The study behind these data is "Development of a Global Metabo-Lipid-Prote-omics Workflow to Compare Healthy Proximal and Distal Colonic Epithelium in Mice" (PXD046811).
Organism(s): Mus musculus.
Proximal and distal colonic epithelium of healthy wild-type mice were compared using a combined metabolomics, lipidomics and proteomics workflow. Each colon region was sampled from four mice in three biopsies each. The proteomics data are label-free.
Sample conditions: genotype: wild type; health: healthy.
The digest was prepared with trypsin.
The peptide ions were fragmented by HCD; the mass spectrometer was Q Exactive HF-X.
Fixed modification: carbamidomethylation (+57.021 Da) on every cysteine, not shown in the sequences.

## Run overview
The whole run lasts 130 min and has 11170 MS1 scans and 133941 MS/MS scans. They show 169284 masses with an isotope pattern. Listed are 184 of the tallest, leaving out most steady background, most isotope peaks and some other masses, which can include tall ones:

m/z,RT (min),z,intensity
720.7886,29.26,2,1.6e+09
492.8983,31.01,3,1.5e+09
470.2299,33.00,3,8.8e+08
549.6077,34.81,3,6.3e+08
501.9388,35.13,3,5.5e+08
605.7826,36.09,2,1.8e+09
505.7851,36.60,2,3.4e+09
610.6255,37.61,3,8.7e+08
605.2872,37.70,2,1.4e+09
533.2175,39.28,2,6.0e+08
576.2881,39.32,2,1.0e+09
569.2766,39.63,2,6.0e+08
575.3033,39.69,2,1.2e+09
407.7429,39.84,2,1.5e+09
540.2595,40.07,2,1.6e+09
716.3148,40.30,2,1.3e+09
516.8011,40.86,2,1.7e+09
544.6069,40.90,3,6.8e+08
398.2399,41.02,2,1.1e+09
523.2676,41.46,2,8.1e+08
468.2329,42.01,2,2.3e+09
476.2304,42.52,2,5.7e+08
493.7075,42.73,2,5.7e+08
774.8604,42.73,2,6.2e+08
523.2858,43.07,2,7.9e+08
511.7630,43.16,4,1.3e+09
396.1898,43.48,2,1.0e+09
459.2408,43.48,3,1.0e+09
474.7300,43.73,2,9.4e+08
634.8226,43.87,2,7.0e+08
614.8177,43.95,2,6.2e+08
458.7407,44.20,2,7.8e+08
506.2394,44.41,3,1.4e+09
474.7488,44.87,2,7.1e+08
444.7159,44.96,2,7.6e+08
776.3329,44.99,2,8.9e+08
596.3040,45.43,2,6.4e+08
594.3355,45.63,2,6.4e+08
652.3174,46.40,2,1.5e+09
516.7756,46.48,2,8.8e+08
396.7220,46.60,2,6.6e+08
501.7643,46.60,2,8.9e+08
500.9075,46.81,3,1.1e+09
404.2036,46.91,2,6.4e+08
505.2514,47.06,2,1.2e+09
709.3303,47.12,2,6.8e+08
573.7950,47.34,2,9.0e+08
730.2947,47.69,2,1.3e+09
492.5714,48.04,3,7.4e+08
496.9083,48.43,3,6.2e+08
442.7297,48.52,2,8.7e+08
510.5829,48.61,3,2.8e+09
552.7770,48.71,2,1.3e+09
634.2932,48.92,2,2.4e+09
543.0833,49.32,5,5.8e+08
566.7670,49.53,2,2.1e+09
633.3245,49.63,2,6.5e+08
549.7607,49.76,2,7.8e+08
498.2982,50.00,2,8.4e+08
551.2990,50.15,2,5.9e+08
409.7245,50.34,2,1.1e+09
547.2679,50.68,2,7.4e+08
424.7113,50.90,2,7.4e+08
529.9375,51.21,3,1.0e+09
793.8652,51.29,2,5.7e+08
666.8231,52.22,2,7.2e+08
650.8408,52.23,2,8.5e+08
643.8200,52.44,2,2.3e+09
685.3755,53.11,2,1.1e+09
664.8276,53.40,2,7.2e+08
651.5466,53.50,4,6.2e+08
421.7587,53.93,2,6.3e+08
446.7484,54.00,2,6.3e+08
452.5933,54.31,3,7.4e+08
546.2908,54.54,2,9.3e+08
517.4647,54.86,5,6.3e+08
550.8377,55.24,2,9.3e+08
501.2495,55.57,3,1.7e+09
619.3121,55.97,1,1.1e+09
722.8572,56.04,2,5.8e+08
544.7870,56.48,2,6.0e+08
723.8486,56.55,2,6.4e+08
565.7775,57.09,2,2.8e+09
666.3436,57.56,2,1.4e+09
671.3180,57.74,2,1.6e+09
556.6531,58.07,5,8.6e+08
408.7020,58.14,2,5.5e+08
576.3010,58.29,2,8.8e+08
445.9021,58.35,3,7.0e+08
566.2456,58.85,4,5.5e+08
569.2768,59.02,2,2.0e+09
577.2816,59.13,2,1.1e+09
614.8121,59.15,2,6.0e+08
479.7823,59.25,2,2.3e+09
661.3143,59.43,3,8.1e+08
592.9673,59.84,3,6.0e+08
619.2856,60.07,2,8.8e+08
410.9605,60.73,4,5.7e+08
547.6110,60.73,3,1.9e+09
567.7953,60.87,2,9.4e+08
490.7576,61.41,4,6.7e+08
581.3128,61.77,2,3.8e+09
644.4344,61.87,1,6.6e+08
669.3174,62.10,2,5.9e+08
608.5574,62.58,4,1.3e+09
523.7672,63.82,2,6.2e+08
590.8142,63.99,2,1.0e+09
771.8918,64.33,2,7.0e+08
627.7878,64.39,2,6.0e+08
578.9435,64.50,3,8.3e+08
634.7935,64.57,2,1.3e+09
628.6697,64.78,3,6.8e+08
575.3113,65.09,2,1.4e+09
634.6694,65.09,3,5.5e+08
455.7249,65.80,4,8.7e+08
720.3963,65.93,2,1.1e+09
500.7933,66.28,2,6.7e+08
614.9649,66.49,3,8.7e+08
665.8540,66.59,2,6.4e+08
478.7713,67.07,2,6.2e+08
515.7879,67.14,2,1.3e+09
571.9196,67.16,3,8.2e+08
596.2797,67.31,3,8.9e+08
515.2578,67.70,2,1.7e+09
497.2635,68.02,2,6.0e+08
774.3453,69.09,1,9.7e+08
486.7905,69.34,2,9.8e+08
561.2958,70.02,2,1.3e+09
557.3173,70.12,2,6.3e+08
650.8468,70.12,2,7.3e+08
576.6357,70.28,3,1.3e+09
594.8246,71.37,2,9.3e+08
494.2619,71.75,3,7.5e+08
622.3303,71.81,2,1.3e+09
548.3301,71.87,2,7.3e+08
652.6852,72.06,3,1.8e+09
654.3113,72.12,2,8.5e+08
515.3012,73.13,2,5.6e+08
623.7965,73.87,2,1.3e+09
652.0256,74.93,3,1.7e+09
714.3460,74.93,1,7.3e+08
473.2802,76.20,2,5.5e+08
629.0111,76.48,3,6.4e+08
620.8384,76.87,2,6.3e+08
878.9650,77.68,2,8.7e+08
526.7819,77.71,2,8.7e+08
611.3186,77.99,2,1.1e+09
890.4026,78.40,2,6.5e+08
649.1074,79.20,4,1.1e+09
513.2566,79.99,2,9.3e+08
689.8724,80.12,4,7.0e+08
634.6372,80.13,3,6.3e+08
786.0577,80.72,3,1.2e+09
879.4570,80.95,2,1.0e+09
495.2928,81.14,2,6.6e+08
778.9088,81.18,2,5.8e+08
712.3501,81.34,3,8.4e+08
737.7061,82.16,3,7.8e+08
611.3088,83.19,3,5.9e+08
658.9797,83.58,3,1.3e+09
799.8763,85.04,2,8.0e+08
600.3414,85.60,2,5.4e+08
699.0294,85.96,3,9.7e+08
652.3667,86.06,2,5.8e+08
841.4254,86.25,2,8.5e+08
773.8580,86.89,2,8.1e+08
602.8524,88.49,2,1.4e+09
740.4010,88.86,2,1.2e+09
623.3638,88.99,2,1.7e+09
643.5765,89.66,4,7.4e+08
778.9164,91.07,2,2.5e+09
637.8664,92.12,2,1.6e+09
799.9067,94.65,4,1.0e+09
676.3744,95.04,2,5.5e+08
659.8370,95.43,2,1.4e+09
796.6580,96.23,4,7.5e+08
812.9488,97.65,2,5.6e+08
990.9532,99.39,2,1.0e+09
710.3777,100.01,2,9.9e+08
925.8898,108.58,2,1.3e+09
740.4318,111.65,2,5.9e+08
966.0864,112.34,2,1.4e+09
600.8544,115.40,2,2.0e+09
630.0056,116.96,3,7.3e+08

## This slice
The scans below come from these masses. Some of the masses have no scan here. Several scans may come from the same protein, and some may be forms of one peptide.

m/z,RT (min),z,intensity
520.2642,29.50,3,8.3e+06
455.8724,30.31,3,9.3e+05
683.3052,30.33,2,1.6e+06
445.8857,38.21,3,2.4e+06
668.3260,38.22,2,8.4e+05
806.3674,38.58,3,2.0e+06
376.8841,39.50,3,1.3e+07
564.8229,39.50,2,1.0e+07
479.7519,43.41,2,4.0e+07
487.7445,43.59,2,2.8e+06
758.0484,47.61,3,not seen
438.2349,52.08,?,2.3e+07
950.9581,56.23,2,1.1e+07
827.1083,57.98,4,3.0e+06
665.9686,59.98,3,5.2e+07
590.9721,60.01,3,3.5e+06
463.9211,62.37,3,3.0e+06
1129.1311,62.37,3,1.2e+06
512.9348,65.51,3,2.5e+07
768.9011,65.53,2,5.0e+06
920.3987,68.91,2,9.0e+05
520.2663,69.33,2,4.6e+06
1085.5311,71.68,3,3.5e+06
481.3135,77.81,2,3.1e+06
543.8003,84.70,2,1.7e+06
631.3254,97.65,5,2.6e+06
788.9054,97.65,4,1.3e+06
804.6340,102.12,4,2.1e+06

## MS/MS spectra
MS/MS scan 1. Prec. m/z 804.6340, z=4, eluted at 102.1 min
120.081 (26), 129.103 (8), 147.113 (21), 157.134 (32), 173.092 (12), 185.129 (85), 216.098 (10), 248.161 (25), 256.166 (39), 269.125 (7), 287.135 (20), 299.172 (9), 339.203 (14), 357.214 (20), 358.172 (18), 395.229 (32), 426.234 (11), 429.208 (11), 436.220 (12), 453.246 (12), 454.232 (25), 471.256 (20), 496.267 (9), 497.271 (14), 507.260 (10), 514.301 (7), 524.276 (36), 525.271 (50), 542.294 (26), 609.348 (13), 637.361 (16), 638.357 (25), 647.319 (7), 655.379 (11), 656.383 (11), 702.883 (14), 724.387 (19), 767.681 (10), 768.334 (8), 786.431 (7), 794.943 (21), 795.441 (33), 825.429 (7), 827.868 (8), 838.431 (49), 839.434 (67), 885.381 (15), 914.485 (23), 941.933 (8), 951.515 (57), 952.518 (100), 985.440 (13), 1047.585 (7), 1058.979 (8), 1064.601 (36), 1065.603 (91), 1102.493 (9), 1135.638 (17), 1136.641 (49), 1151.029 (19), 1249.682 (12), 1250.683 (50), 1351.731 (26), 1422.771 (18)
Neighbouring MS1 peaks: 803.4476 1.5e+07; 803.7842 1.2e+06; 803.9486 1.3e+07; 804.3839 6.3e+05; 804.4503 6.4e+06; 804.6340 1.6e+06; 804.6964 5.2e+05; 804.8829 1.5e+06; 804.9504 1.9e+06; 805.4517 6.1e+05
Sequence: RNPQLFSAPSFSLDDMDMDMVTTGNLRR via the M+1 peak
Estimated confidence: fairly confident, 90%
Interpreted peaks: y9 (1047.585), y11(2+) +MD (647.319), y14(2+) +DMD (827.868), y15(2+) +D (885.381), y16(2+) +L (941.933), y17(2+) +S (985.440), y18(2+) +F (1058.979), y19(2+) +S (1102.493), y20(2+) +P (1151.029), y20(3+) (767.681), b4 (496.267), b5 +L (609.348), b8 +FSA (914.485), b7-H2O (825.429), b9-H2O(2+) (497.271), immonium F (120.081)

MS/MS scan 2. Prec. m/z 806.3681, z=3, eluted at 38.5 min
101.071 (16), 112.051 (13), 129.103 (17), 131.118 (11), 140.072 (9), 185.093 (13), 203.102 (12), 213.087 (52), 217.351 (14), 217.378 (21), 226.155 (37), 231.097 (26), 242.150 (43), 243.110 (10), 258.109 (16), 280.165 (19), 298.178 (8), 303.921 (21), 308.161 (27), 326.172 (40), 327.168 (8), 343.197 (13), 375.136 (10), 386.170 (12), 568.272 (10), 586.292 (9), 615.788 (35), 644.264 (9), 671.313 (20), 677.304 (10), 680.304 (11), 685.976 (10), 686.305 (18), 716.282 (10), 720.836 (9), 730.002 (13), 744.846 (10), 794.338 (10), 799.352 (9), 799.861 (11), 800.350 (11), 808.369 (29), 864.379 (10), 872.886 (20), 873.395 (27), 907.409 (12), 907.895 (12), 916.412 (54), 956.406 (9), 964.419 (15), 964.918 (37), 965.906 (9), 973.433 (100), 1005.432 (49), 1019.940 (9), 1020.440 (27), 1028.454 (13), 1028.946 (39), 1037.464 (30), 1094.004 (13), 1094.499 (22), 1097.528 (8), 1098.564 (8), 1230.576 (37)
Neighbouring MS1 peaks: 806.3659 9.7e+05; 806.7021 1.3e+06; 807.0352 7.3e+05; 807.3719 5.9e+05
Sequence: ETLQNSEQEQPKPNTGKDCVD
Estimated confidence: fairly confident, 90%
Interpreted peaks: y7 (794.338), y9 +PN (1005.432), y11 +PK (1230.576), y11(2+) (615.788), y14(2+) +QEQ (808.369), y15(2+) +E (872.886), y16(2+) +S (916.412), y17(2+) +N (973.433), y18(2+) +Q (1037.464), y19(2+) +L (1094.004), b2 +ET (231.097), b5 +LQN (586.292), y3-H2O (375.136), y12-NH3(2+) (671.313), y14-NH3(2+) (799.861), y15-NH3(2+) (864.379), y16-H2O(2+) (907.409), y16-NH3(2+) (907.895), y17-H2O(2+) (964.419), y17-NH3(2+) (964.918), y18-H2O(2+) (1028.454), y18-NH3(2+) (1028.946), b2-H2O (213.087), b3-H2O (326.172), b5-H2O (568.272), a2 (203.102), precursor-H2O(3+) (800.350), internal PK (226.155), internal LQ (242.150), internal QN (243.110), internal EQ (258.109), internal TLQ (343.197), internal QEQ (386.170), immonium Q (101.071), y15(2+) isotope (873.395), y19(2+) isotope (1094.499)

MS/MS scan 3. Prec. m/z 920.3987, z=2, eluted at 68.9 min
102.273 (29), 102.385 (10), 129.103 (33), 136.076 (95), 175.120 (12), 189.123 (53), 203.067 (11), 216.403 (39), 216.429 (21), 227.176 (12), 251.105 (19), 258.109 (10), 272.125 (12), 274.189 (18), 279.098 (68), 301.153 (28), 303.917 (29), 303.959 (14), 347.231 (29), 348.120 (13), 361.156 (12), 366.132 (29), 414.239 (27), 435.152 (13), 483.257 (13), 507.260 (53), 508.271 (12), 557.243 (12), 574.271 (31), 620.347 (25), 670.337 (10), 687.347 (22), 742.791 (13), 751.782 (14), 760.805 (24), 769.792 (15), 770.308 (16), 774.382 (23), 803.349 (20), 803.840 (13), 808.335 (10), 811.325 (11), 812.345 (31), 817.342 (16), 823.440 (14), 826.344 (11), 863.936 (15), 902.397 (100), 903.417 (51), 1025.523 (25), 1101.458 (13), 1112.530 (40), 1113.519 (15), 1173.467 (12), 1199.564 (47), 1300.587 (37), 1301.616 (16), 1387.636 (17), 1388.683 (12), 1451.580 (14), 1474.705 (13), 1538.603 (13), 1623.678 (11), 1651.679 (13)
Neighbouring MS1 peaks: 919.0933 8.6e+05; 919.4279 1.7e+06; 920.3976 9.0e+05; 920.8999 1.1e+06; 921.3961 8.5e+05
Sequence: YDSSSTSSSDRYDSLLG
Estimated confidence: confident, 99%
Interpreted peaks: y2 +LG (189.123), y7 (823.440), y10 +SSD (1112.530), y11 +S (1199.564), y12 +T (1300.587), y13 +S (1387.636), b2 +YD (279.098), b3 +S (366.132), b11 (1173.467), b13 +YD (1451.580), b14 +S (1538.603), b14(2+) (769.792), b15 +L (1651.679), b15(2+) (826.344), b3-H2O (348.120), b4-H2O (435.152), b14-H2O(2+) (760.805), b15-H2O(2+) (817.342), a2 (251.105), a15 (1623.678), immonium Y (136.076)

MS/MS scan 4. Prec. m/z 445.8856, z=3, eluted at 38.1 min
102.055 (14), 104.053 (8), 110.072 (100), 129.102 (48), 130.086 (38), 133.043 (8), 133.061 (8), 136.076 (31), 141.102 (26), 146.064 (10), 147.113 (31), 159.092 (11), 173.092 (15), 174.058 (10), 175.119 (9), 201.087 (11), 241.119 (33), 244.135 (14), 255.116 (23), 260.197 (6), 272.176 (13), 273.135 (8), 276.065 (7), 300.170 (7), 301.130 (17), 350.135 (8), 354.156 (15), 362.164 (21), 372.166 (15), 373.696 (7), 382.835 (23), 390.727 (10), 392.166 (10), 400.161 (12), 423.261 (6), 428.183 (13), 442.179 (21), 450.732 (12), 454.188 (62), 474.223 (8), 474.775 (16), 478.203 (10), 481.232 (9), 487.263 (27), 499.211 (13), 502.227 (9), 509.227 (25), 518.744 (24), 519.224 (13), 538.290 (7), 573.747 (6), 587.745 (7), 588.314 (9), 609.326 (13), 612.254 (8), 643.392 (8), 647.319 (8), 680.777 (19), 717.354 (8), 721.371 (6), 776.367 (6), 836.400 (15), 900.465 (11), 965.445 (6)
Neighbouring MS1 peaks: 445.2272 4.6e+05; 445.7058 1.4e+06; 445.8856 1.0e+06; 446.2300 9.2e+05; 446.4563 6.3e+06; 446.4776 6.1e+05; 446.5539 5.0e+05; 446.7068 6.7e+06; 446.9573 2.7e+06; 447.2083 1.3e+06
Sequence: LWAEDSTEKEK
Estimated confidence: confident, 99%
Interpreted peaks: y1 +K (147.113), y6 (721.371), y7 +D (836.400), y8 +E (965.445), y9(2+) +A (518.744), b2 +LW (300.170), y1-H2O (129.102), y1-NH3 (130.086), y8-H2O(2+) (474.223), a2 (272.176), immonium E (102.055), immonium W (159.092)

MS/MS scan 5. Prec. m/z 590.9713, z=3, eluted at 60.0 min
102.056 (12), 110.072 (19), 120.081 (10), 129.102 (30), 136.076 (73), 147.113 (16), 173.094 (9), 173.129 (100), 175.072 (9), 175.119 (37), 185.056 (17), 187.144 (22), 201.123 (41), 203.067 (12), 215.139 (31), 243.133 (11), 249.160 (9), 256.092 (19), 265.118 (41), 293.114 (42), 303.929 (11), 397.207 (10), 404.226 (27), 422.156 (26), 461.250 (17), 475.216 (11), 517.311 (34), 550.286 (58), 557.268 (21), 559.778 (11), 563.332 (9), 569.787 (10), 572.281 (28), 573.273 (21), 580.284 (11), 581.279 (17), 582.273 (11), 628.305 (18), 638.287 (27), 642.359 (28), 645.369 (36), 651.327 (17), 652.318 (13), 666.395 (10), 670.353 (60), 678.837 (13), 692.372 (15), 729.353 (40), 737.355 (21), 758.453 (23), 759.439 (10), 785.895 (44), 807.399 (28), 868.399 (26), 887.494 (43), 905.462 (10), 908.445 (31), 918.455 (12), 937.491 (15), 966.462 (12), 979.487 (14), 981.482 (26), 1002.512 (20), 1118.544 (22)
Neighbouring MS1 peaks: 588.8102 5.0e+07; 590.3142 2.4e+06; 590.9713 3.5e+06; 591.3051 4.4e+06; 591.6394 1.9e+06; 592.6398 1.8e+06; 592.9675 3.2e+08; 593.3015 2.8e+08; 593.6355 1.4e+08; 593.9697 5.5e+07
Sequence: SLITTHHLMVYGNER
Estimated confidence: confident, 99%
Interpreted peaks: y1 +R (175.119), y5 (638.287), y6 +V (737.355), y7 +M (868.399), y8 +L (981.482), y9 +H (1118.544), y9(2+) (559.778), y10(2+) +H (628.305), y11(2+) +T (678.837), y12(2+) +T (729.353), y13(2+) +I (785.895), b2 +SL (201.123), a2 (173.129), immonium E (102.056), immonium H (110.072), immonium Y (136.076)
Probably co-isolated: DREVGIPPEQSLETAK/3 at m/z 590.31, with y1 (147.113), b5 (557.268), b6 (670.353), y8 (905.462), y9 (1002.512)

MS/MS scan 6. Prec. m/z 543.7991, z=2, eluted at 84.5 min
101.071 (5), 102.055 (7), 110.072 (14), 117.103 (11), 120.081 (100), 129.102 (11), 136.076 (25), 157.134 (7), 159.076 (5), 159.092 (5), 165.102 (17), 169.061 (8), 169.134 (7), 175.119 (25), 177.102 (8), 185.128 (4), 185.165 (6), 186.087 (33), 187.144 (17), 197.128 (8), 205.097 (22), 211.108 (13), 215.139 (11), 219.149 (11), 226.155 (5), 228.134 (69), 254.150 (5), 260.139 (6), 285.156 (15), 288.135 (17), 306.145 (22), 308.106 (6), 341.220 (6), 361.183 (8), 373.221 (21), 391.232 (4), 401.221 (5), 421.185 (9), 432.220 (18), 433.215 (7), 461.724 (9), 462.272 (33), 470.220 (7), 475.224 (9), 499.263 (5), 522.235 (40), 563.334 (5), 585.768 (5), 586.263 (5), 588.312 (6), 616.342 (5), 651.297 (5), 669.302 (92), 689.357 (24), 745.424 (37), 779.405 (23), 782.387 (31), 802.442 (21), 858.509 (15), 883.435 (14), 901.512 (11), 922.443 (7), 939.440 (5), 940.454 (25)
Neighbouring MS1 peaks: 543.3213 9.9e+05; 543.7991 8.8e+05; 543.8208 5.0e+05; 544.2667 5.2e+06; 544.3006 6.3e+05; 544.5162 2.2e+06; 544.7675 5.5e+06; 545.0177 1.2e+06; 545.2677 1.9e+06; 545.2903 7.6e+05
Sequence: no reliable match
Several fragments fit a peptide of similar m/z: FGTLFTMDR/2 at m/z 544.26, with y1 (175.119), b2 (205.097), b3 (306.145), y3 (421.185), y4 (522.235), y5 (669.302), y6 (782.387), y7 (883.435), y8 (940.454)

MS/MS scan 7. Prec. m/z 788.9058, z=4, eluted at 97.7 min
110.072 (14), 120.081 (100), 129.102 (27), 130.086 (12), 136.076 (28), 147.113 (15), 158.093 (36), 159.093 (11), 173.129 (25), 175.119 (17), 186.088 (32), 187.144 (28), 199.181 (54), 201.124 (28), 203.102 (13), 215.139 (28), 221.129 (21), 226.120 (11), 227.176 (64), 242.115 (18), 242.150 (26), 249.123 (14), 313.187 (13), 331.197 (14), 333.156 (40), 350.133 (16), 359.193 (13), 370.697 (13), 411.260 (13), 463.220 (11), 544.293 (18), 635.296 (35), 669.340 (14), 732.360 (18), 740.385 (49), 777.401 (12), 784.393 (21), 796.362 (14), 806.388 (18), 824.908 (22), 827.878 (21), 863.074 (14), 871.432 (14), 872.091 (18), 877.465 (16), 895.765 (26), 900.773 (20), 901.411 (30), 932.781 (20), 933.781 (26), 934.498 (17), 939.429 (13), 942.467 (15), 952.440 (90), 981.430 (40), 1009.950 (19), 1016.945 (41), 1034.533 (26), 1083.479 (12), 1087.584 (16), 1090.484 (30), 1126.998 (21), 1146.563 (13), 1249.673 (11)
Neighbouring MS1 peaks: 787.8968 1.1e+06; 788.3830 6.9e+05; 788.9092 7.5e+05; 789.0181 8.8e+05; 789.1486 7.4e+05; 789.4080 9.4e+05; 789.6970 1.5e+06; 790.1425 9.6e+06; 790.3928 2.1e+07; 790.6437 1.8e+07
Sequence: LLIQAGYDVNIKDYDGWTPLHAAAHWGK
Estimated confidence: fairly confident, 90%
Interpreted peaks: y1 +K (147.113), y6 (669.340), y7 +A (740.385), y7(2+) (370.697), y10(2+) +PLH (544.293), y23(3+) (872.091), y24(3+) +A (895.765), y26(4+) +IQ (732.360), b2 +LL (227.176), b10 (1087.584), y1-H2O (129.102), y1-NH3 (130.086), a2 (199.181), precursor-H2O(4+) (784.393), internal IQA (313.187), immonium H (110.072), immonium Y (136.076), immonium W (159.093)

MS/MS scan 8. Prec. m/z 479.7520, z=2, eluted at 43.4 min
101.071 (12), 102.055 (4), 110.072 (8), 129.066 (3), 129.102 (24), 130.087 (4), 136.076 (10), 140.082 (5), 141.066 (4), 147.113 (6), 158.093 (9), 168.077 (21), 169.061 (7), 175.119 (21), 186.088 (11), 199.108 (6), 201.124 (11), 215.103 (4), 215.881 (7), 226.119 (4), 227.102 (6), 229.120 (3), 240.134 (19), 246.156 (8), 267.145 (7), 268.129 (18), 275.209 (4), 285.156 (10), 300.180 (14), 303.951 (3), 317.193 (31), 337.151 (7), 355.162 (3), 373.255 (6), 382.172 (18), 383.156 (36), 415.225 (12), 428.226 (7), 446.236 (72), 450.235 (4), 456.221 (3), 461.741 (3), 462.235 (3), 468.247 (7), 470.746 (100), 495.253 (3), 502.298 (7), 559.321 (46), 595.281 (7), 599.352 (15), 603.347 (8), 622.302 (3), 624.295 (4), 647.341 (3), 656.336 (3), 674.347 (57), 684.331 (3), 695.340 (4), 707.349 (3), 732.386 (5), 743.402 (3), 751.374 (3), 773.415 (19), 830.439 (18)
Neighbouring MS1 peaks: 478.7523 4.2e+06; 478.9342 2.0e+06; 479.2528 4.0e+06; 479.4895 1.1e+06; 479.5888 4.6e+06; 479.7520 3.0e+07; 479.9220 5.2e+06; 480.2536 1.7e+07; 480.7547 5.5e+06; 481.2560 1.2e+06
Sequence: QGVDIEAAR
Estimated confidence: confident, 99%
Interpreted peaks: y1 +R (175.119), y2 +A (246.156), y3 +A (317.193), y4 +E (446.236), y5 +I (559.321), y6 +D (674.347), y7 +V (773.415), y8 +G (830.439), b2 +QG (186.088), b3 +V (285.156), y4-H2O (428.226), y6-H2O (656.336), b2-H2O (168.077), b2-NH3 (169.061), b3-H2O (267.145), b3-NH3 (268.129), b4-H2O (382.172), b4-NH3 (383.156), b5-H2O (495.253), b6-H2O (624.295), b7-H2O (695.340), a1 (101.071), a2 (158.093), precursor-H2O(2+) (470.746), internal VD (215.103), internal DI (229.120), immonium E (102.055)
Probably co-isolated: TVHAGEVGSPEVVR/3 at m/z 479.59, with b2 (201.124), y3 (373.255), y4 (502.298), b6 (595.281), y5 (599.352), y7 (743.402), b8 (751.374)

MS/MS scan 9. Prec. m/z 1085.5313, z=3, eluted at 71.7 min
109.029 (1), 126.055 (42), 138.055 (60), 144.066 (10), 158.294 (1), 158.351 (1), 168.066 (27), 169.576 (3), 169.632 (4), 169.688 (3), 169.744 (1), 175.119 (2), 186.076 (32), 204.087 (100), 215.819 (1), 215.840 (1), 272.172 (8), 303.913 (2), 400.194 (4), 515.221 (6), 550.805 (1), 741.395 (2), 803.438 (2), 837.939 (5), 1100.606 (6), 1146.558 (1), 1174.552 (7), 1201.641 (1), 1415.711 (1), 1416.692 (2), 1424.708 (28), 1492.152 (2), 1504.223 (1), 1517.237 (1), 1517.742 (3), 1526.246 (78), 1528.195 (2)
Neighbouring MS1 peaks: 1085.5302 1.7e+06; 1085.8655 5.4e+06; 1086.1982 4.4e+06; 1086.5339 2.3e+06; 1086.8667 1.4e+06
Sequence: no peptide assigned

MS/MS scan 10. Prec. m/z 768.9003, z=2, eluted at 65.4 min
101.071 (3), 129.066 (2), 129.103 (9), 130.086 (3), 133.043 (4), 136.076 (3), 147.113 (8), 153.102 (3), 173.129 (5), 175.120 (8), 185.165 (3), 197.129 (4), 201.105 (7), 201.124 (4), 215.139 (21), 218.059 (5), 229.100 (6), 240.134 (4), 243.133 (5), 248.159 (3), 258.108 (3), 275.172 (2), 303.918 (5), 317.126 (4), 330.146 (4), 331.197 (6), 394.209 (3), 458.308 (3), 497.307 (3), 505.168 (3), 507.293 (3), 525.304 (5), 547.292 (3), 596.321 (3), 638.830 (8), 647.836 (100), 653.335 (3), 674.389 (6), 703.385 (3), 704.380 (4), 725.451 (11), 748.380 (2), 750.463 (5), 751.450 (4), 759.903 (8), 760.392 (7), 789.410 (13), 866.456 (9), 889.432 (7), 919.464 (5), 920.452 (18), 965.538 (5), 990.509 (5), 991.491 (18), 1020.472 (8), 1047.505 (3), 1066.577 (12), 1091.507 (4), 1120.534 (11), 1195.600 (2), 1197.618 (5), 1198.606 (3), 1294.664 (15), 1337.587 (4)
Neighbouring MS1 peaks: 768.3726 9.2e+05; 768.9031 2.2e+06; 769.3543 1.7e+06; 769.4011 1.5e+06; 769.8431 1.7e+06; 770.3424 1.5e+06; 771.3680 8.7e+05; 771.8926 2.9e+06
Sequence: EIPMTVYRPAMTK
Estimated confidence: confident, 99%
Interpreted peaks: y1 +K (147.113), y2 +T (248.159), y5 +PAM (547.292), y6 +R (703.385), y7 +Y (866.456), y9 +TV (1066.577), y10 +M (1197.618), y11 +P (1294.664), y11(2+) (647.836), y12(2+) +I (704.380), b2 +EI (243.133), b8 (990.509), y1-H2O (129.103), y1-NH3 (130.086), y11-H2O(2+) (638.830), b6-H2O (653.335), a2 (215.139), precursor-H2O(2+) (759.903), precursor-NH3(2+) (760.392), internal PM-CO (201.105), internal PM (229.100), internal PMT (330.146), internal PMTVYR (748.380), immonium Y (136.076)
Probably co-isolated: LSGCEAMDSEALVR/2 at m/z 769.35, with y1 (175.120), b2 (201.124), y4 (458.308), y7 (789.410), y8 (920.452), y9 (991.491), y10 (1120.534), y12 (1337.587)

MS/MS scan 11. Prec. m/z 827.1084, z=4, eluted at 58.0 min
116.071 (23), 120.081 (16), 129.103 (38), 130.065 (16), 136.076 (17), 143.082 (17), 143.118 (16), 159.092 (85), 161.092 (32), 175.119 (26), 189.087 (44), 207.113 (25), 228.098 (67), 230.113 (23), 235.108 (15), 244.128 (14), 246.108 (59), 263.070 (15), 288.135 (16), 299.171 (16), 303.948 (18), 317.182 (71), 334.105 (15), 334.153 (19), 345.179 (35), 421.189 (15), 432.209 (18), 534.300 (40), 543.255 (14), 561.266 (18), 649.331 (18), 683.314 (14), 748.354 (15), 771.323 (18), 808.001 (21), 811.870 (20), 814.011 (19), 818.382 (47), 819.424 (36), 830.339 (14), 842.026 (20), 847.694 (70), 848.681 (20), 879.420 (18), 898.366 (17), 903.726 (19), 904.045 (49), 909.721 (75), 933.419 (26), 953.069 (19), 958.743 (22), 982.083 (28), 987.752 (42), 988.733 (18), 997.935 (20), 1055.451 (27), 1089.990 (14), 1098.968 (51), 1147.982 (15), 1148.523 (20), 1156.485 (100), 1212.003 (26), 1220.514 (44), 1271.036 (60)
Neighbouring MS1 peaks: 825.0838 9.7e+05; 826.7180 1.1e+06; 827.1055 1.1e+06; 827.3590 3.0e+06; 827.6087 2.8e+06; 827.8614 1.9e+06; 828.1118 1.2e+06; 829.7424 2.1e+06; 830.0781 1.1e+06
Sequence: STGVSFWTQDSDENEQERQSDTEDGSSKR
Estimated confidence: confident, 99%
Interpreted peaks: y1 +R (175.119), y5 (534.300), y6 +D (649.331), y8 +TE (879.420), y12(2+) (683.314), y14(2+) +QE (811.870), y16(2+) +NE (933.419), y17(2+) +E (997.935), y18(2+) +D (1055.451), y19(2+) +S (1098.968), y20(3+) +D (771.323), y21(2+) +Q (1220.514), y21(3+) (814.011), y22(2+) +T (1271.036), y22(3+) (847.694), y23(3+) +W (909.721), y24(3+) +F (958.743), y25(3+) +S (987.752), b2 +ST (189.087), b3 +G (246.108), b4 +V (345.179), b5 +S (432.209), b20(2+) (1156.485), y21-NH3(2+) (1212.003), b3-H2O (228.098), b6-H2O (561.266), b20-NH3(2+) (1147.982), a2 (161.092), a4 (317.182), internal SF-CO (207.113), internal TQ (230.113), internal SF (235.108), internal GVS (244.128), internal WT (288.135), internal FW (334.153), internal SFW (421.189), internal EQER (543.255), immonium F (120.081), immonium W (159.092)

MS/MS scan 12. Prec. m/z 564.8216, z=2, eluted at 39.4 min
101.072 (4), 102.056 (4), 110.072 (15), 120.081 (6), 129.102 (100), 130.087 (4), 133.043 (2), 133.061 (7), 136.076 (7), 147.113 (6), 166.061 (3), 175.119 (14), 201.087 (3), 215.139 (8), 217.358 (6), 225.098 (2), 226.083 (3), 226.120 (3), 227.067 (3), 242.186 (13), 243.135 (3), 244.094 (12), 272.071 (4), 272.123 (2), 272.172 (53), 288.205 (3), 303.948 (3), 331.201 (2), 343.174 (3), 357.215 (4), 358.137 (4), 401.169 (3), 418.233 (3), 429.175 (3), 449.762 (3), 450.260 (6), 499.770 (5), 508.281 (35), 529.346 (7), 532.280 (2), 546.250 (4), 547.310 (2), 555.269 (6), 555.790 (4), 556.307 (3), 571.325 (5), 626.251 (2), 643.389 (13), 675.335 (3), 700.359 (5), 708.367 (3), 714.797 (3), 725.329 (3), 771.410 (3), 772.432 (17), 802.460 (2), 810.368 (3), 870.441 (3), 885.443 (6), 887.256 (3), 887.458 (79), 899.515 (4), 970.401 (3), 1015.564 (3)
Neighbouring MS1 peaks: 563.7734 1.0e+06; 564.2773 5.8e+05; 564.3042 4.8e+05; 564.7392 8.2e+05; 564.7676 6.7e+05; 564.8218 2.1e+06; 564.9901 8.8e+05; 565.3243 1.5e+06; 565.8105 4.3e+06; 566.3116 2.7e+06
Sequence: LKDENGALIR
Estimated confidence: confident, 99%
Interpreted peaks: y1 +R (175.119), y2 +I (288.205), y5 +GAL (529.346), y6 +N (643.389), y7 +E (772.432), y8 +D (887.458), y9(2+) +K (508.281), b2 +LK (242.186), b3 +D (357.215), y8-NH3 (870.441), y9-NH3(2+) (499.770), precursor-NH3(2+) (556.307), immonium E (102.056)
Probably co-isolated: DQNAEALDPR/2 at m/z 564.77, with b2 (244.094), y2 (272.172), b3 (358.137), b4 (429.175), y5 (571.325), y6 (700.359), y8 (885.443)

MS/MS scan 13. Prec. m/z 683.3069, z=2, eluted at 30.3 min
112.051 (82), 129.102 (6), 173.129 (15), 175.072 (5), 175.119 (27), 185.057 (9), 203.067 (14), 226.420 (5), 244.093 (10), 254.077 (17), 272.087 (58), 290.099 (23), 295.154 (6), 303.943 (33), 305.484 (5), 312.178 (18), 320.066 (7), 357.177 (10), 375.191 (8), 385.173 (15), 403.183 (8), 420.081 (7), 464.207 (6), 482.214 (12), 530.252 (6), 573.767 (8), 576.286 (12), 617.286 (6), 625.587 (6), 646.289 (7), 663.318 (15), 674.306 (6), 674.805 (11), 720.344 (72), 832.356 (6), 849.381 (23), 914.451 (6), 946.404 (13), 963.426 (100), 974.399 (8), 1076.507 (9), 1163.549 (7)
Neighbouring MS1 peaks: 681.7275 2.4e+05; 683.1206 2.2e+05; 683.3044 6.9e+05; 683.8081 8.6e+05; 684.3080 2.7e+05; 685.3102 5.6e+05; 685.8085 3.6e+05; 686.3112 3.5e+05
Sequence: N[Deamidated]SSINEGSTYHR
Estimated confidence: confident, 98%
Interpreted peaks: y1 +R (175.119), y2 +H (312.178), y4 +TY (576.286), y5 +S (663.318), y6 +G (720.344), y7 +E (849.381), y8 +N (963.426), y8(2+) (482.214), y9 +I (1076.507), y10 +S (1163.549), b2 +N[Deamidated]S (203.067), b3 +S (290.099), b4 +I (403.183), y2-NH3 (295.154), y5-NH3 (646.289), y7-NH3 (832.356), y8-NH3 (946.404), y9-NH3(2+) (530.252), y10-NH3(2+) (573.767), y11-NH3(2+) (617.286), b2-H2O (185.057), b3-H2O (272.087), b4-H2O (385.173), a2 (175.072), precursor-H2O(2+) (674.306), internal NE (244.093), internal INE (357.177)

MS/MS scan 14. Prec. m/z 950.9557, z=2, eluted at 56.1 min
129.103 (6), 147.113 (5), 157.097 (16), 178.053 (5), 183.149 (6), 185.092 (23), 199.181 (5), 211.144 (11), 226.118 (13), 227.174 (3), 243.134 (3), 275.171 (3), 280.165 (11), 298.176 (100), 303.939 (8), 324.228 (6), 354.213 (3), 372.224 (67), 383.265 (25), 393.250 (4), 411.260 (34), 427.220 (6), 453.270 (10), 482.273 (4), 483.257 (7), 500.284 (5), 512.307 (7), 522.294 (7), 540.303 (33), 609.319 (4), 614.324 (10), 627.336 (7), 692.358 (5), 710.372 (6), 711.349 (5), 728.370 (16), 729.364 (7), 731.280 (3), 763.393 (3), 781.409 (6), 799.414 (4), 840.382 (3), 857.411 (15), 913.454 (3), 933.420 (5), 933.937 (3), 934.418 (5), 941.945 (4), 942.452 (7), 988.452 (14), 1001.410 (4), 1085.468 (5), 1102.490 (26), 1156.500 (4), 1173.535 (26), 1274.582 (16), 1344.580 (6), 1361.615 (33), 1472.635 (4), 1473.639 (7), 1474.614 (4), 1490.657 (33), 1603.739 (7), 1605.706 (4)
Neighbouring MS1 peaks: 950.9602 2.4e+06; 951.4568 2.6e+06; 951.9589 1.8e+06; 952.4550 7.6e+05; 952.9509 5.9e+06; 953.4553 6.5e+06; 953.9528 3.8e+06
Sequence: SPLIESTANMENNQPQK
Estimated confidence: confident, 99%
Interpreted peaks: y1 +K (147.113), y2 +Q (275.171), y3 +P (372.224), y4 +Q (500.284), y5 +N (614.324), y7 +EN (857.411), y8 +M (988.452), y9 +N (1102.490), y11 +TA (1274.582), y12 +S (1361.615), y13 +E (1490.657), y14 +I (1603.739), b2 +SP (185.092), b3 +L (298.176), b4 +I (411.260), b5 +E (540.303), b6 +S (627.336), b8 +TA (799.414), b9 +N (913.454), b11 +ME (1173.535), y1-H2O (129.103), y3-H2O (354.213), y4-H2O (482.273), y4-NH3 (483.257), y6-NH3 (711.349), y7-NH3 (840.382), y9-NH3 (1085.468), y12-NH3 (1344.580), y13-H2O (1472.635), y13-NH3 (1473.639), b3-H2O (280.165), b4-H2O (393.250), b5-H2O (522.294), b6-H2O (609.319), b7-H2O (710.372), b8-H2O (781.409), a2 (157.097), a4 (383.265), a5 (512.307), precursor-H2O(2+) (941.945), precursor-NH3(2+) (942.452), internal PL-CO (183.149), internal LI-CO (199.181), internal PL (211.144), internal QP (226.118), internal LI (227.174), internal IE (243.134), internal PLI (324.228), internal PLIE (453.270)

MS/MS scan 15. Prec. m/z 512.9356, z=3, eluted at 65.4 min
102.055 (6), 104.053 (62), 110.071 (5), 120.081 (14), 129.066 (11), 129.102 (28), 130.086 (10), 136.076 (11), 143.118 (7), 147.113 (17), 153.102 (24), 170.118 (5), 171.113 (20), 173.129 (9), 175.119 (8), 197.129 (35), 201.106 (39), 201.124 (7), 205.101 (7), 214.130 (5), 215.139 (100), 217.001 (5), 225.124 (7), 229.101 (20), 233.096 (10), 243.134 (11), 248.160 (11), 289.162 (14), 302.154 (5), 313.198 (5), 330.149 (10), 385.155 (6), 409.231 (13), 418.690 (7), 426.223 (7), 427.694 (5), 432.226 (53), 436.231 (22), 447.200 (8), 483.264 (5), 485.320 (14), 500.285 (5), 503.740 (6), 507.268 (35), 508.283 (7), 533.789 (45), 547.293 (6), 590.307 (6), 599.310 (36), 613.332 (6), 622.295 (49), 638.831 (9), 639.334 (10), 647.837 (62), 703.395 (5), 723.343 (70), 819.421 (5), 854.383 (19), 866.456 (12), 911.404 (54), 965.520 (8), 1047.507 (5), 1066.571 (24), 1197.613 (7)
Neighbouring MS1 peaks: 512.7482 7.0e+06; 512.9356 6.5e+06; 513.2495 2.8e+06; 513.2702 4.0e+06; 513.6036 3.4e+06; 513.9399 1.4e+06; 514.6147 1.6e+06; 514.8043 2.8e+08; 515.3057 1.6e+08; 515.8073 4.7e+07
The same neutral mass as scan 10, in a different charge state and at about the same time. Shared peaks include that scan's y1, y2, y5, y6, y7, y9, y10 and y11(2+).
Sequence: EIPMTVYRPAMTK
Estimated confidence: confident, 99%
Interpreted peaks: y1 +K (147.113), y2 +T (248.160), y5 +PAM (547.293), y6 +R (703.395), y7 +Y (866.456), y8 +V (965.520), y8(2+) (483.264), y9 +T (1066.571), y9(2+) (533.789), y10 +M (1197.613), y10(2+) (599.310), y11(2+) +P (647.837), b2 +EI (243.134), y1-H2O (129.102), y1-NH3 (130.086), y4-H2O (432.226), y10-H2O(2+) (590.307), y11-H2O(2+) (638.831), b2-H2O (225.124), a1 (102.055), a2 (215.139), internal TV-CO (173.129), internal PM-CO (201.106), internal TV (201.124), internal MT-CO (205.101), internal PM (229.101), internal MT (233.096), internal PMT (330.149), immonium M (104.053), immonium Y (136.076), y11-H2O(2+) isotope (639.334)
Probably co-isolated: LGMTDAFGGR/2 at m/z 512.75, with b2 (171.113), y1 (175.119), y3 (289.162), b3 (302.154), y4 (436.231), y5 (507.268), y6 (622.295), y7 (723.343), y8 (854.383), y9 (911.404)

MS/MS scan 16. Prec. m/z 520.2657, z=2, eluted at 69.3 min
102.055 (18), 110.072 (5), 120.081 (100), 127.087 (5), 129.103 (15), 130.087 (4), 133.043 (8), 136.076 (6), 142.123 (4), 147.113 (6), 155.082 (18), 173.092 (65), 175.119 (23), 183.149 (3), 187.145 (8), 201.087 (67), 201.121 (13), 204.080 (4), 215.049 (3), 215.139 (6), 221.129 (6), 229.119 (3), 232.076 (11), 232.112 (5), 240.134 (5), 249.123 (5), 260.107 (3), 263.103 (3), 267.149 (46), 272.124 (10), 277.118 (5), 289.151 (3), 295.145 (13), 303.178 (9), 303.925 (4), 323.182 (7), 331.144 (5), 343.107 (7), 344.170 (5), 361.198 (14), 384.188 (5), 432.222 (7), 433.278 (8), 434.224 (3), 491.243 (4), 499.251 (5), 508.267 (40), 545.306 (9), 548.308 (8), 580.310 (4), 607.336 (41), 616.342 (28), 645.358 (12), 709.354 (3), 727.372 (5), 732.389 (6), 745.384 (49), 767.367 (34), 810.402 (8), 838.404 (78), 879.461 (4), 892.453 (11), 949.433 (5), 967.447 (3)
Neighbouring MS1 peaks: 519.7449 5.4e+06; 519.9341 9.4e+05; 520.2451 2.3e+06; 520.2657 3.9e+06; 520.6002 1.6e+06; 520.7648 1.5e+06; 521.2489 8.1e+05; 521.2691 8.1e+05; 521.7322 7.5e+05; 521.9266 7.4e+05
Sequence: FFEALEQR
Estimated confidence: confident, 99%
Interpreted peaks: y1 +R (175.119), y2 +Q (303.178), y3 +E (432.222), y4 +L (545.306), y5 +A (616.342), y6 +E (745.384), y7 +F (892.453), b2 +FF (295.145), y6-H2O (727.372), a2 (267.149), immonium E (102.055), immonium F (120.081)
Probably co-isolated: AEACVFWR/2 at m/z 519.75, with b2 (201.087), b3 (272.124), y2 (361.198), y3 (508.267), y4 (607.336), y5 (767.367), y6 (838.404), y7 (967.447)

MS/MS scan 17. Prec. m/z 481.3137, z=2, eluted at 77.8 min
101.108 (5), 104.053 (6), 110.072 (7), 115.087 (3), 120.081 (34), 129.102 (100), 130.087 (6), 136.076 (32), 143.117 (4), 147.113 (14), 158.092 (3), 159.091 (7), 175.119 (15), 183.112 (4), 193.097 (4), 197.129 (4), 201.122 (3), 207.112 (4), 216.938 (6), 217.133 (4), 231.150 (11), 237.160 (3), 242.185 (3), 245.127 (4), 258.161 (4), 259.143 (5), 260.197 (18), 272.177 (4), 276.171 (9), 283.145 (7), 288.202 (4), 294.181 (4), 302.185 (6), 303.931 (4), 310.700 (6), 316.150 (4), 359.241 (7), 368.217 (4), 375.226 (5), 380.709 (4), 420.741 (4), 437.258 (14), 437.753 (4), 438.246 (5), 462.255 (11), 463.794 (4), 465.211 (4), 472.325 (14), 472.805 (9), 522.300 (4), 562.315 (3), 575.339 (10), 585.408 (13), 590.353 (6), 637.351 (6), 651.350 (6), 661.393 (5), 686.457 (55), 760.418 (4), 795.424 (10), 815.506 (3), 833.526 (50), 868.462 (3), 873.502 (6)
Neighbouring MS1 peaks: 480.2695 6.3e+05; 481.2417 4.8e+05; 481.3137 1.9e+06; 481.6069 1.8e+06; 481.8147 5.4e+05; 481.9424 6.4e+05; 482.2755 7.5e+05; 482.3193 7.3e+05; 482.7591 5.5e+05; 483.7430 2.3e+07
Sequence: KFTLLALR
Estimated confidence: confident, 99%
Interpreted peaks: y1 +R (175.119), y2 +L (288.202), y3 +A (359.241), y4 +L (472.325), y5 +L (585.408), y6 +T (686.457), y7 +F (833.526), b2 +KF (276.171), y1-NH3 (158.092), b2-H2O (258.161), b2-NH3 (259.143), a1 (101.108), precursor-NH3(2+) (472.805), immonium F (120.081)
Probably co-isolated: KKFPFGYISDLK/3 at m/z 481.61, with y1 (147.113), y2 (260.197), y3 (375.226), y4 (462.255), y5 (575.339), y7 (795.424)

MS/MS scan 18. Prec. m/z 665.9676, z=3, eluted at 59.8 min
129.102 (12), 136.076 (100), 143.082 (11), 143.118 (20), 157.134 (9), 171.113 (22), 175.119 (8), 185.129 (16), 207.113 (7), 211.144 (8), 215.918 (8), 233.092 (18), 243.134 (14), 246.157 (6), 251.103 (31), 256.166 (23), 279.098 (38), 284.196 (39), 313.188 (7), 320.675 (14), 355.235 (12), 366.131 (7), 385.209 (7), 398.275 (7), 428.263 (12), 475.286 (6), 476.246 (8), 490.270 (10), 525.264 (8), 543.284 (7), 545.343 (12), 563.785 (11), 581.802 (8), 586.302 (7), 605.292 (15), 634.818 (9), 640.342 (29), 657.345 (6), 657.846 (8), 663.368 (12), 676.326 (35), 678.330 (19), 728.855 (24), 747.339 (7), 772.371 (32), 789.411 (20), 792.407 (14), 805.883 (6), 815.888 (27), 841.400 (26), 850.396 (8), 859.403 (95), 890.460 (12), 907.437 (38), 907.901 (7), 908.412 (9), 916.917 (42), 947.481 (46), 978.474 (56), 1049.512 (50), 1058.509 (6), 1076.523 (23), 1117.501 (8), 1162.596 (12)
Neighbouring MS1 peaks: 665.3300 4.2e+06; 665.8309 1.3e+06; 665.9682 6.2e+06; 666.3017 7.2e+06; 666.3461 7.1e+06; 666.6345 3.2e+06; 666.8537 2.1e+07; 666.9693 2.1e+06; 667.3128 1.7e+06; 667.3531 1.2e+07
Sequence: YDSSSTSSSDRYDSLLGR
Estimated confidence: confident, 99%
Interpreted peaks: y1 +R (175.119), y5 (545.343), y8(2+) +RYD (490.270), y11(2+) +SSD (634.818), y12(2+) +S (678.330), y13(2+) +T (728.855), y14(2+) +S (772.371), y15(2+) +S (815.888), y16(2+) +S (859.403), y17(2+) +D (916.917), b2 +YD (279.098), b3 +S (366.131), y16-H2O(2+) (850.396), y17-NH3(2+) (908.412), a2 (251.103), internal LLG (284.196), immonium Y (136.076)
Probably co-isolated: AALEGTLAETEAR/2 at m/z 666.34, with b2 (143.082), y2 (246.157), b3 (256.166), b4 (385.209), y4 (476.246), y5 (605.292), y6 (676.326), y7 (789.411), y8 (890.460), y9 (947.481), y10 (1076.523)

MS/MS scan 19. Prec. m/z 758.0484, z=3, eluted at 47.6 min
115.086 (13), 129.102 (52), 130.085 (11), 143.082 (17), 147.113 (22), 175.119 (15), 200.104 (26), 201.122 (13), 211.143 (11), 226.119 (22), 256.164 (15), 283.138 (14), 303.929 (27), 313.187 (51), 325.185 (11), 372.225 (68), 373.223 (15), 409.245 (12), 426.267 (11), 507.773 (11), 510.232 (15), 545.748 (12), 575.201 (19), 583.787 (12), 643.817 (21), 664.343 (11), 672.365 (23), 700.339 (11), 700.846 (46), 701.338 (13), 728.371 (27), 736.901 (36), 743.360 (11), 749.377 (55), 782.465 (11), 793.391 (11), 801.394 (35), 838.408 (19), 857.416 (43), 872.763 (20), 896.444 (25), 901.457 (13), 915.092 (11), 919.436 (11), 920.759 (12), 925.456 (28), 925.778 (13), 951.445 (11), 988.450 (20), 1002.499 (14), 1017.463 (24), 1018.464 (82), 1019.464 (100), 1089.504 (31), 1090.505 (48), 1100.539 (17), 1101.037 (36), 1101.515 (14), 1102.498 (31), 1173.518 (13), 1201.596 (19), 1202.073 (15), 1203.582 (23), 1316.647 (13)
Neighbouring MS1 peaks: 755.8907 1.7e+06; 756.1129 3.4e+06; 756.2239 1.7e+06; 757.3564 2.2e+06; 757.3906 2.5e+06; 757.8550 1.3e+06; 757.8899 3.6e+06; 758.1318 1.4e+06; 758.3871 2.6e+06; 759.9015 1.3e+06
Compared with scan 14, this peptide measures about 371.23 Da heavier. Shared peaks include scan 14's y1, y7, y8 and y9.
Sequence: DKKSPLIESTANMENNQPQK
Estimated confidence: fairly confident, 90%
Interpreted peaks: y1 +K (147.113), y6 (728.371), y7 +E (857.416), y8 +M (988.450), y9 +N (1102.498), y10 +A (1173.518), b3 +DKK (372.225), b7 (782.465), y1-H2O (129.102), y1-NH3 (130.085), b2-H2O (226.119)

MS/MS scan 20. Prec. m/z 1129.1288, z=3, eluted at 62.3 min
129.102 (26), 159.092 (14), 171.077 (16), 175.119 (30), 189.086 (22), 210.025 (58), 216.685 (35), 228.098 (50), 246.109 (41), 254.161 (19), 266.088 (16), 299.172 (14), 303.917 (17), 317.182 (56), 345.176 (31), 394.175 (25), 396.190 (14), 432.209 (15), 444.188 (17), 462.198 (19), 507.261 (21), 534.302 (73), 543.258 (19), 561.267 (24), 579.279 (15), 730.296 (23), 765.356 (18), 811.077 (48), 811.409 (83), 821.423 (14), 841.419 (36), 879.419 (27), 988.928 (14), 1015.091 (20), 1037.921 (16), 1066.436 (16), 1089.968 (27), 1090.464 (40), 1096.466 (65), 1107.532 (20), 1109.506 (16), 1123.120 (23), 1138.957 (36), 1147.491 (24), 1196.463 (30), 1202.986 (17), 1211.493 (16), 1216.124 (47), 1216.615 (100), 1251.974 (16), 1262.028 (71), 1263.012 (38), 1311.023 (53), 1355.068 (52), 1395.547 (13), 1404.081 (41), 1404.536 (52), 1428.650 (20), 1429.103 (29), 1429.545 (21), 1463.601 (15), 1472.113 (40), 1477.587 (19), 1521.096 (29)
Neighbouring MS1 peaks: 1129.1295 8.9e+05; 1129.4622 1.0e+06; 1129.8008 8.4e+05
Compared with scan 11, this peptide measures about 79.96 Da heavier. Shared peaks include that scan's b2, b3, b4, b5, y1, y5 and y8. Moved by the same mass, divided by the ion's charge: that scan's b20(2+) to 1196.463, y17(2+) to 1037.921, y19(2+) to 1138.957, y22(2+) to 1311.023.
Sequence: STGVSFWTQDSDENEQERQS[Phospho]DTEDGSSKR
Estimated confidence: leaning, 75%
Interpreted peaks: y1 +R (175.119), y5 (534.302), y8 +TED (879.419), y17(2+) (1037.921), y19(2+) +SD (1138.957), y22(2+) +TQD (1311.023), y23(2+) +W (1404.081), y24(2+) +F (1477.587), y25(2+) +S (1521.096), y27(3+) +GV (1066.436), b2 +ST (189.086), b3 +G (246.109), b4 +V (345.176), b5 +S (432.209), b6 +F (579.279), b7 +W (765.356), b10 +TQD (1109.506), b20(2+) (1196.463), y17-H3PO4(2+) (988.928), y19-H3PO4(2+) (1089.968), y21-H3PO4(2+) (1211.493), y21-NH3(2+) (1251.974), y22-H3PO4(2+) (1262.028), y23-H3PO4(2+) (1355.068), y23-NH3(2+) (1395.547), y25-H3PO4(2+) (1472.113), b2-H2O (171.077), b3-H2O (228.098), b6-H2O (561.267), b20-H3PO4(2+) (1147.491), a4 (317.182), precursor-H3PO4(3+) (1096.466), precursor-H2O(3+) (1123.120), immonium W (159.092), y19-H3PO4(2+) isotope (1090.464)

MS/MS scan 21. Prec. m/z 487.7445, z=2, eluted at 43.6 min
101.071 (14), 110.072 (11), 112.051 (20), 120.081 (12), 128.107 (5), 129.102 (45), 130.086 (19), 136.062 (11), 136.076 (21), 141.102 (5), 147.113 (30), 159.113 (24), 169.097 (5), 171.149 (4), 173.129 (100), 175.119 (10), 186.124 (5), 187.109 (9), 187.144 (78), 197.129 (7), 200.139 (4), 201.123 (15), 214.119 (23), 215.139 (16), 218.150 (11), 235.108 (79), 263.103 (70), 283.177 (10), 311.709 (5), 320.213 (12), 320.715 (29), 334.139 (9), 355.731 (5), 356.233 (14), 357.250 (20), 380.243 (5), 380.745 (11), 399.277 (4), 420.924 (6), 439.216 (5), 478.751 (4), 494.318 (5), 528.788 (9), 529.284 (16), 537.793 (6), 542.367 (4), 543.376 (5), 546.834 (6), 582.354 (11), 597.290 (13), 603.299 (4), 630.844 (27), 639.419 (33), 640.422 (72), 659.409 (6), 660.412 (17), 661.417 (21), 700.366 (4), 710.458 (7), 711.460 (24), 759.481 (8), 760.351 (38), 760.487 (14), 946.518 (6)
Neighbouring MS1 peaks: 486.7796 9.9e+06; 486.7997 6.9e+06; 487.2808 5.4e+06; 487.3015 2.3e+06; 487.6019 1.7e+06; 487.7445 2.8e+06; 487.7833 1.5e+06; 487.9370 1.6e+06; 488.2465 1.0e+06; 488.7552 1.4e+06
Sequence: TLYGTYEK
Estimated confidence: confident, 99%
Interpreted peaks: y1 +K (147.113), y3 +YE (439.216), y5 +GT (597.290), y6 +Y (760.351), b2 +TL (215.139), y1-H2O (129.102), y1-NH3 (130.086), b2-H2O (197.129), a2 (187.144), immonium Y (136.076)
Probably co-isolated: DFAPGKPLK/2 at m/z 486.78, with b2 (263.103), b3 (334.139), y3 (357.250), y5 (542.367), y6 (639.419), y7 (710.458)

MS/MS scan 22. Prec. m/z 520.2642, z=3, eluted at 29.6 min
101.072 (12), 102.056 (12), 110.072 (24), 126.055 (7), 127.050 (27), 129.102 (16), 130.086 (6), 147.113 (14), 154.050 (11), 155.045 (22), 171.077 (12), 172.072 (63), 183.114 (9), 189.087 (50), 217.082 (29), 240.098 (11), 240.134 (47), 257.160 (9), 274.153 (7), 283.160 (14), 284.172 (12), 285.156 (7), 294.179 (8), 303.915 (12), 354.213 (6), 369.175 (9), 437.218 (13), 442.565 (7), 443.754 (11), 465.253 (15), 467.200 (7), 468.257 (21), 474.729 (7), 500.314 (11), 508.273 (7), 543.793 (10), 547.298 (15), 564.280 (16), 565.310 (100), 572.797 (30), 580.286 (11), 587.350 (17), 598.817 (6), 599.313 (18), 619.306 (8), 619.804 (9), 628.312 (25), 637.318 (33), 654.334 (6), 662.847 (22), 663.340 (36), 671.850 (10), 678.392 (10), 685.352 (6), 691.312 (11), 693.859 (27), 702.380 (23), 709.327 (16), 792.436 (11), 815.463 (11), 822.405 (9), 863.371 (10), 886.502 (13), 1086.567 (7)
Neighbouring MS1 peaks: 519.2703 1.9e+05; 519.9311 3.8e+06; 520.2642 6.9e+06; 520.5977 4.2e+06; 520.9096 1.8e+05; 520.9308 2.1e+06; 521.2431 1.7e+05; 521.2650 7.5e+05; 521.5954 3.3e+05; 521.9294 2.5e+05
Sequence: SEQQAEALDSPQKK
Estimated confidence: confident, 99%
Interpreted peaks: y1 +K (147.113), y4 +PQK (500.314), y5 +S (587.350), y5(2+) (294.179), y6 +D (702.380), y7 +L (815.463), y8 +A (886.502), y8(2+) (443.754), y9(2+) +E (508.273), y10 +A (1086.567), y10(2+) (543.793), y12(2+) +QQ (671.850), b2 +SE (217.082), y1-H2O (129.102), y1-NH3 (130.086), y6-NH3 (685.352), y11-H2O(2+) (598.817), y11-NH3(2+) (599.313), y12-H2O(2+) (662.847), y12-NH3(2+) (663.340), a2 (189.087), internal PQK (354.213), immonium Q (101.072), immonium E (102.056)
Probably co-isolated: GNIETNHNLPPSHK/3 at m/z 519.93, with b2 (172.072), y2 (284.172), b3 (285.156), y4 (468.257), y5 (565.310), y6 (678.392), y7 (792.436)

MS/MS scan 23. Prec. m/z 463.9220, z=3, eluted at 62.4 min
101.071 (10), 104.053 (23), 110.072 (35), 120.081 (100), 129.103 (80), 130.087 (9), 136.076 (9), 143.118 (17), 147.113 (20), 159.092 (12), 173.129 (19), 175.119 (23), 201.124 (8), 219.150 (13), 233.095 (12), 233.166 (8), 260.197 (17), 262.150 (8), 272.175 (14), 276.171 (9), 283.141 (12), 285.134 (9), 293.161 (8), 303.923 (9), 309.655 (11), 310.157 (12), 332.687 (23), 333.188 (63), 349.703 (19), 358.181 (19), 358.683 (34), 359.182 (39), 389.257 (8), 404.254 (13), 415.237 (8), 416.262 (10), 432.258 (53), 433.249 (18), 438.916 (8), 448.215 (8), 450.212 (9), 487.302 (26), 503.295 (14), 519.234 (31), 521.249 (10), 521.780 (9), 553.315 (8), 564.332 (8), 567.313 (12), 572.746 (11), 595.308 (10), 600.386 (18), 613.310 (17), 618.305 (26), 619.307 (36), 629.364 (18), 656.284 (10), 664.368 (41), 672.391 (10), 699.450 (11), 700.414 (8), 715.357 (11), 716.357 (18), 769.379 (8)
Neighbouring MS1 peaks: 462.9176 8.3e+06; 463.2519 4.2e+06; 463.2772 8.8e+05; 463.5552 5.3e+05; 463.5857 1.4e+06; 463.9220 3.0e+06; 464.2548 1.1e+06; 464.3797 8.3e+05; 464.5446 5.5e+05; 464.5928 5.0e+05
Sequence: KHEAFLPYSLGK
Estimated confidence: fairly confident, 90%
Interpreted peaks: y1 +K (147.113), y4 +SLG (404.254), y5 +Y (567.313), y6 +P (664.368), y6(2+) (332.687), b5 (613.310), y1-H2O (129.103), y1-NH3 (130.087), immonium H (110.072), immonium F (120.081), immonium Y (136.076)
Probably co-isolated: FKLPGQPPASMGR/3 at m/z 462.58, with y1 (175.119), b2 (276.171), b3 (389.257), y4 (450.212), y5 (521.249), y6 (618.305), y7 (715.357)

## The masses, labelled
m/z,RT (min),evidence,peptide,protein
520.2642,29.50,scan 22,SEQQAEALDSPQKK,Lrrfip1
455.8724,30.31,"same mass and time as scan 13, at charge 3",N[Deamidated]SSINEGSTYHR,Ppp1r12a
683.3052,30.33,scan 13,N[Deamidated]SSINEGSTYHR,Ppp1r12a
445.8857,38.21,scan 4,LWAEDSTEKEK,Ppp1r12a
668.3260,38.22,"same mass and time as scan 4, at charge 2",LWAEDSTEKEK,Ppp1r12a
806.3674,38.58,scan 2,ETLQNSEQEQPKPNTGKDCVD,Lrrfip1
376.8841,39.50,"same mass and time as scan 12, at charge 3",LKDENGALIR,Ppp1r12a (or a close relative)
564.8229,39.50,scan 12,LKDENGALIR,Ppp1r12a (or a close relative)
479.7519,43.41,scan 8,QGVDIEAAR,Ppp1r12a
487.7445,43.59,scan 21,TLYGTYEK,Irgm1
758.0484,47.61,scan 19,DKKSPLIESTANMENNQPQK,Ppp1r12a
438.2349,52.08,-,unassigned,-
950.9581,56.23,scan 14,SPLIESTANMENNQPQK,Ppp1r12a
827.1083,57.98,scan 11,STGVSFWTQDSDENEQERQSDTEDGSSKR,Ppp1r12a
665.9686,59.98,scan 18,YDSSSTSSSDRYDSLLGR,Ppp1r12a
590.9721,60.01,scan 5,SLITTHHLMVYGNER,Picalm
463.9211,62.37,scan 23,KHEAFLPYSLGK,Cyp2s1
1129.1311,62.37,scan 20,STGVSFWTQDSDENEQERQS[Phospho]DTEDGSSKR (uncertain),"Ppp1r12a, if the peptide is right"
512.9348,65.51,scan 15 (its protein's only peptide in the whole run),EIPMTVYRPAMTK,Postn (or a close relative) (rests on one peptide)
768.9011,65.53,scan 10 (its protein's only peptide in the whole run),EIPMTVYRPAMTK,Postn (or a close relative) (rests on one peptide)
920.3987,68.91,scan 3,YDSSSTSSSDRYDSLLG,Ppp1r12a
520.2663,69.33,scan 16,FFEALEQR,Arhgef16
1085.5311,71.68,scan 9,unassigned,-
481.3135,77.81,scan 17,KFTLLALR,Cyp2s1
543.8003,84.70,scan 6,unassigned,-
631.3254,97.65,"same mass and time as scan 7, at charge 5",LLIQAGYDVNIKDYDGWTPLHAAAHWGK,Ppp1r12a
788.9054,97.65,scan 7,LLIQAGYDVNIKDYDGWTPLHAAAHWGK,Ppp1r12a
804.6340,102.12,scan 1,RNPQLFSAPSFSLDDMDMDMVTTGNLRR via the M+1 peak,Arhgef16

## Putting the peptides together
- Scans 1 and 16: 2 peptides of Rho guanine nucleotide exchange factor 16 (Arhgef16, Q3U5C8). These scans cover residues 124-151 and 346-353 of its 713 residues.
- Scans 2 and 22: 2 peptides of Leucine-rich repeat flightless-interacting protein 1 (Lrrfip1, Q3UZ39). These scans cover residues 260-280 and 538-551 of its 729 residues.
- Scans 3, 4, 7, 8, 11, 12, 13, 14, 18 and 19: 10 peptides of Protein phosphatase 1 regulatory subunit 12A (Ppp1r12a, Q9DBR7). These scans cover residues 162-170, 217-244, 296-315, 540-551, 613-623, 851-879, 889-906 and 1013-1022 of its 1029 residues. 1 of the peptides could also come from a close relative. Scan 20 may belong here too.
- Scans 17 and 23: 2 peptides of Cytochrome P450 2S1 (Cyp2s1, Q9DBX6). These scans cover residues 130-137 and 427-438 of its 501 residues.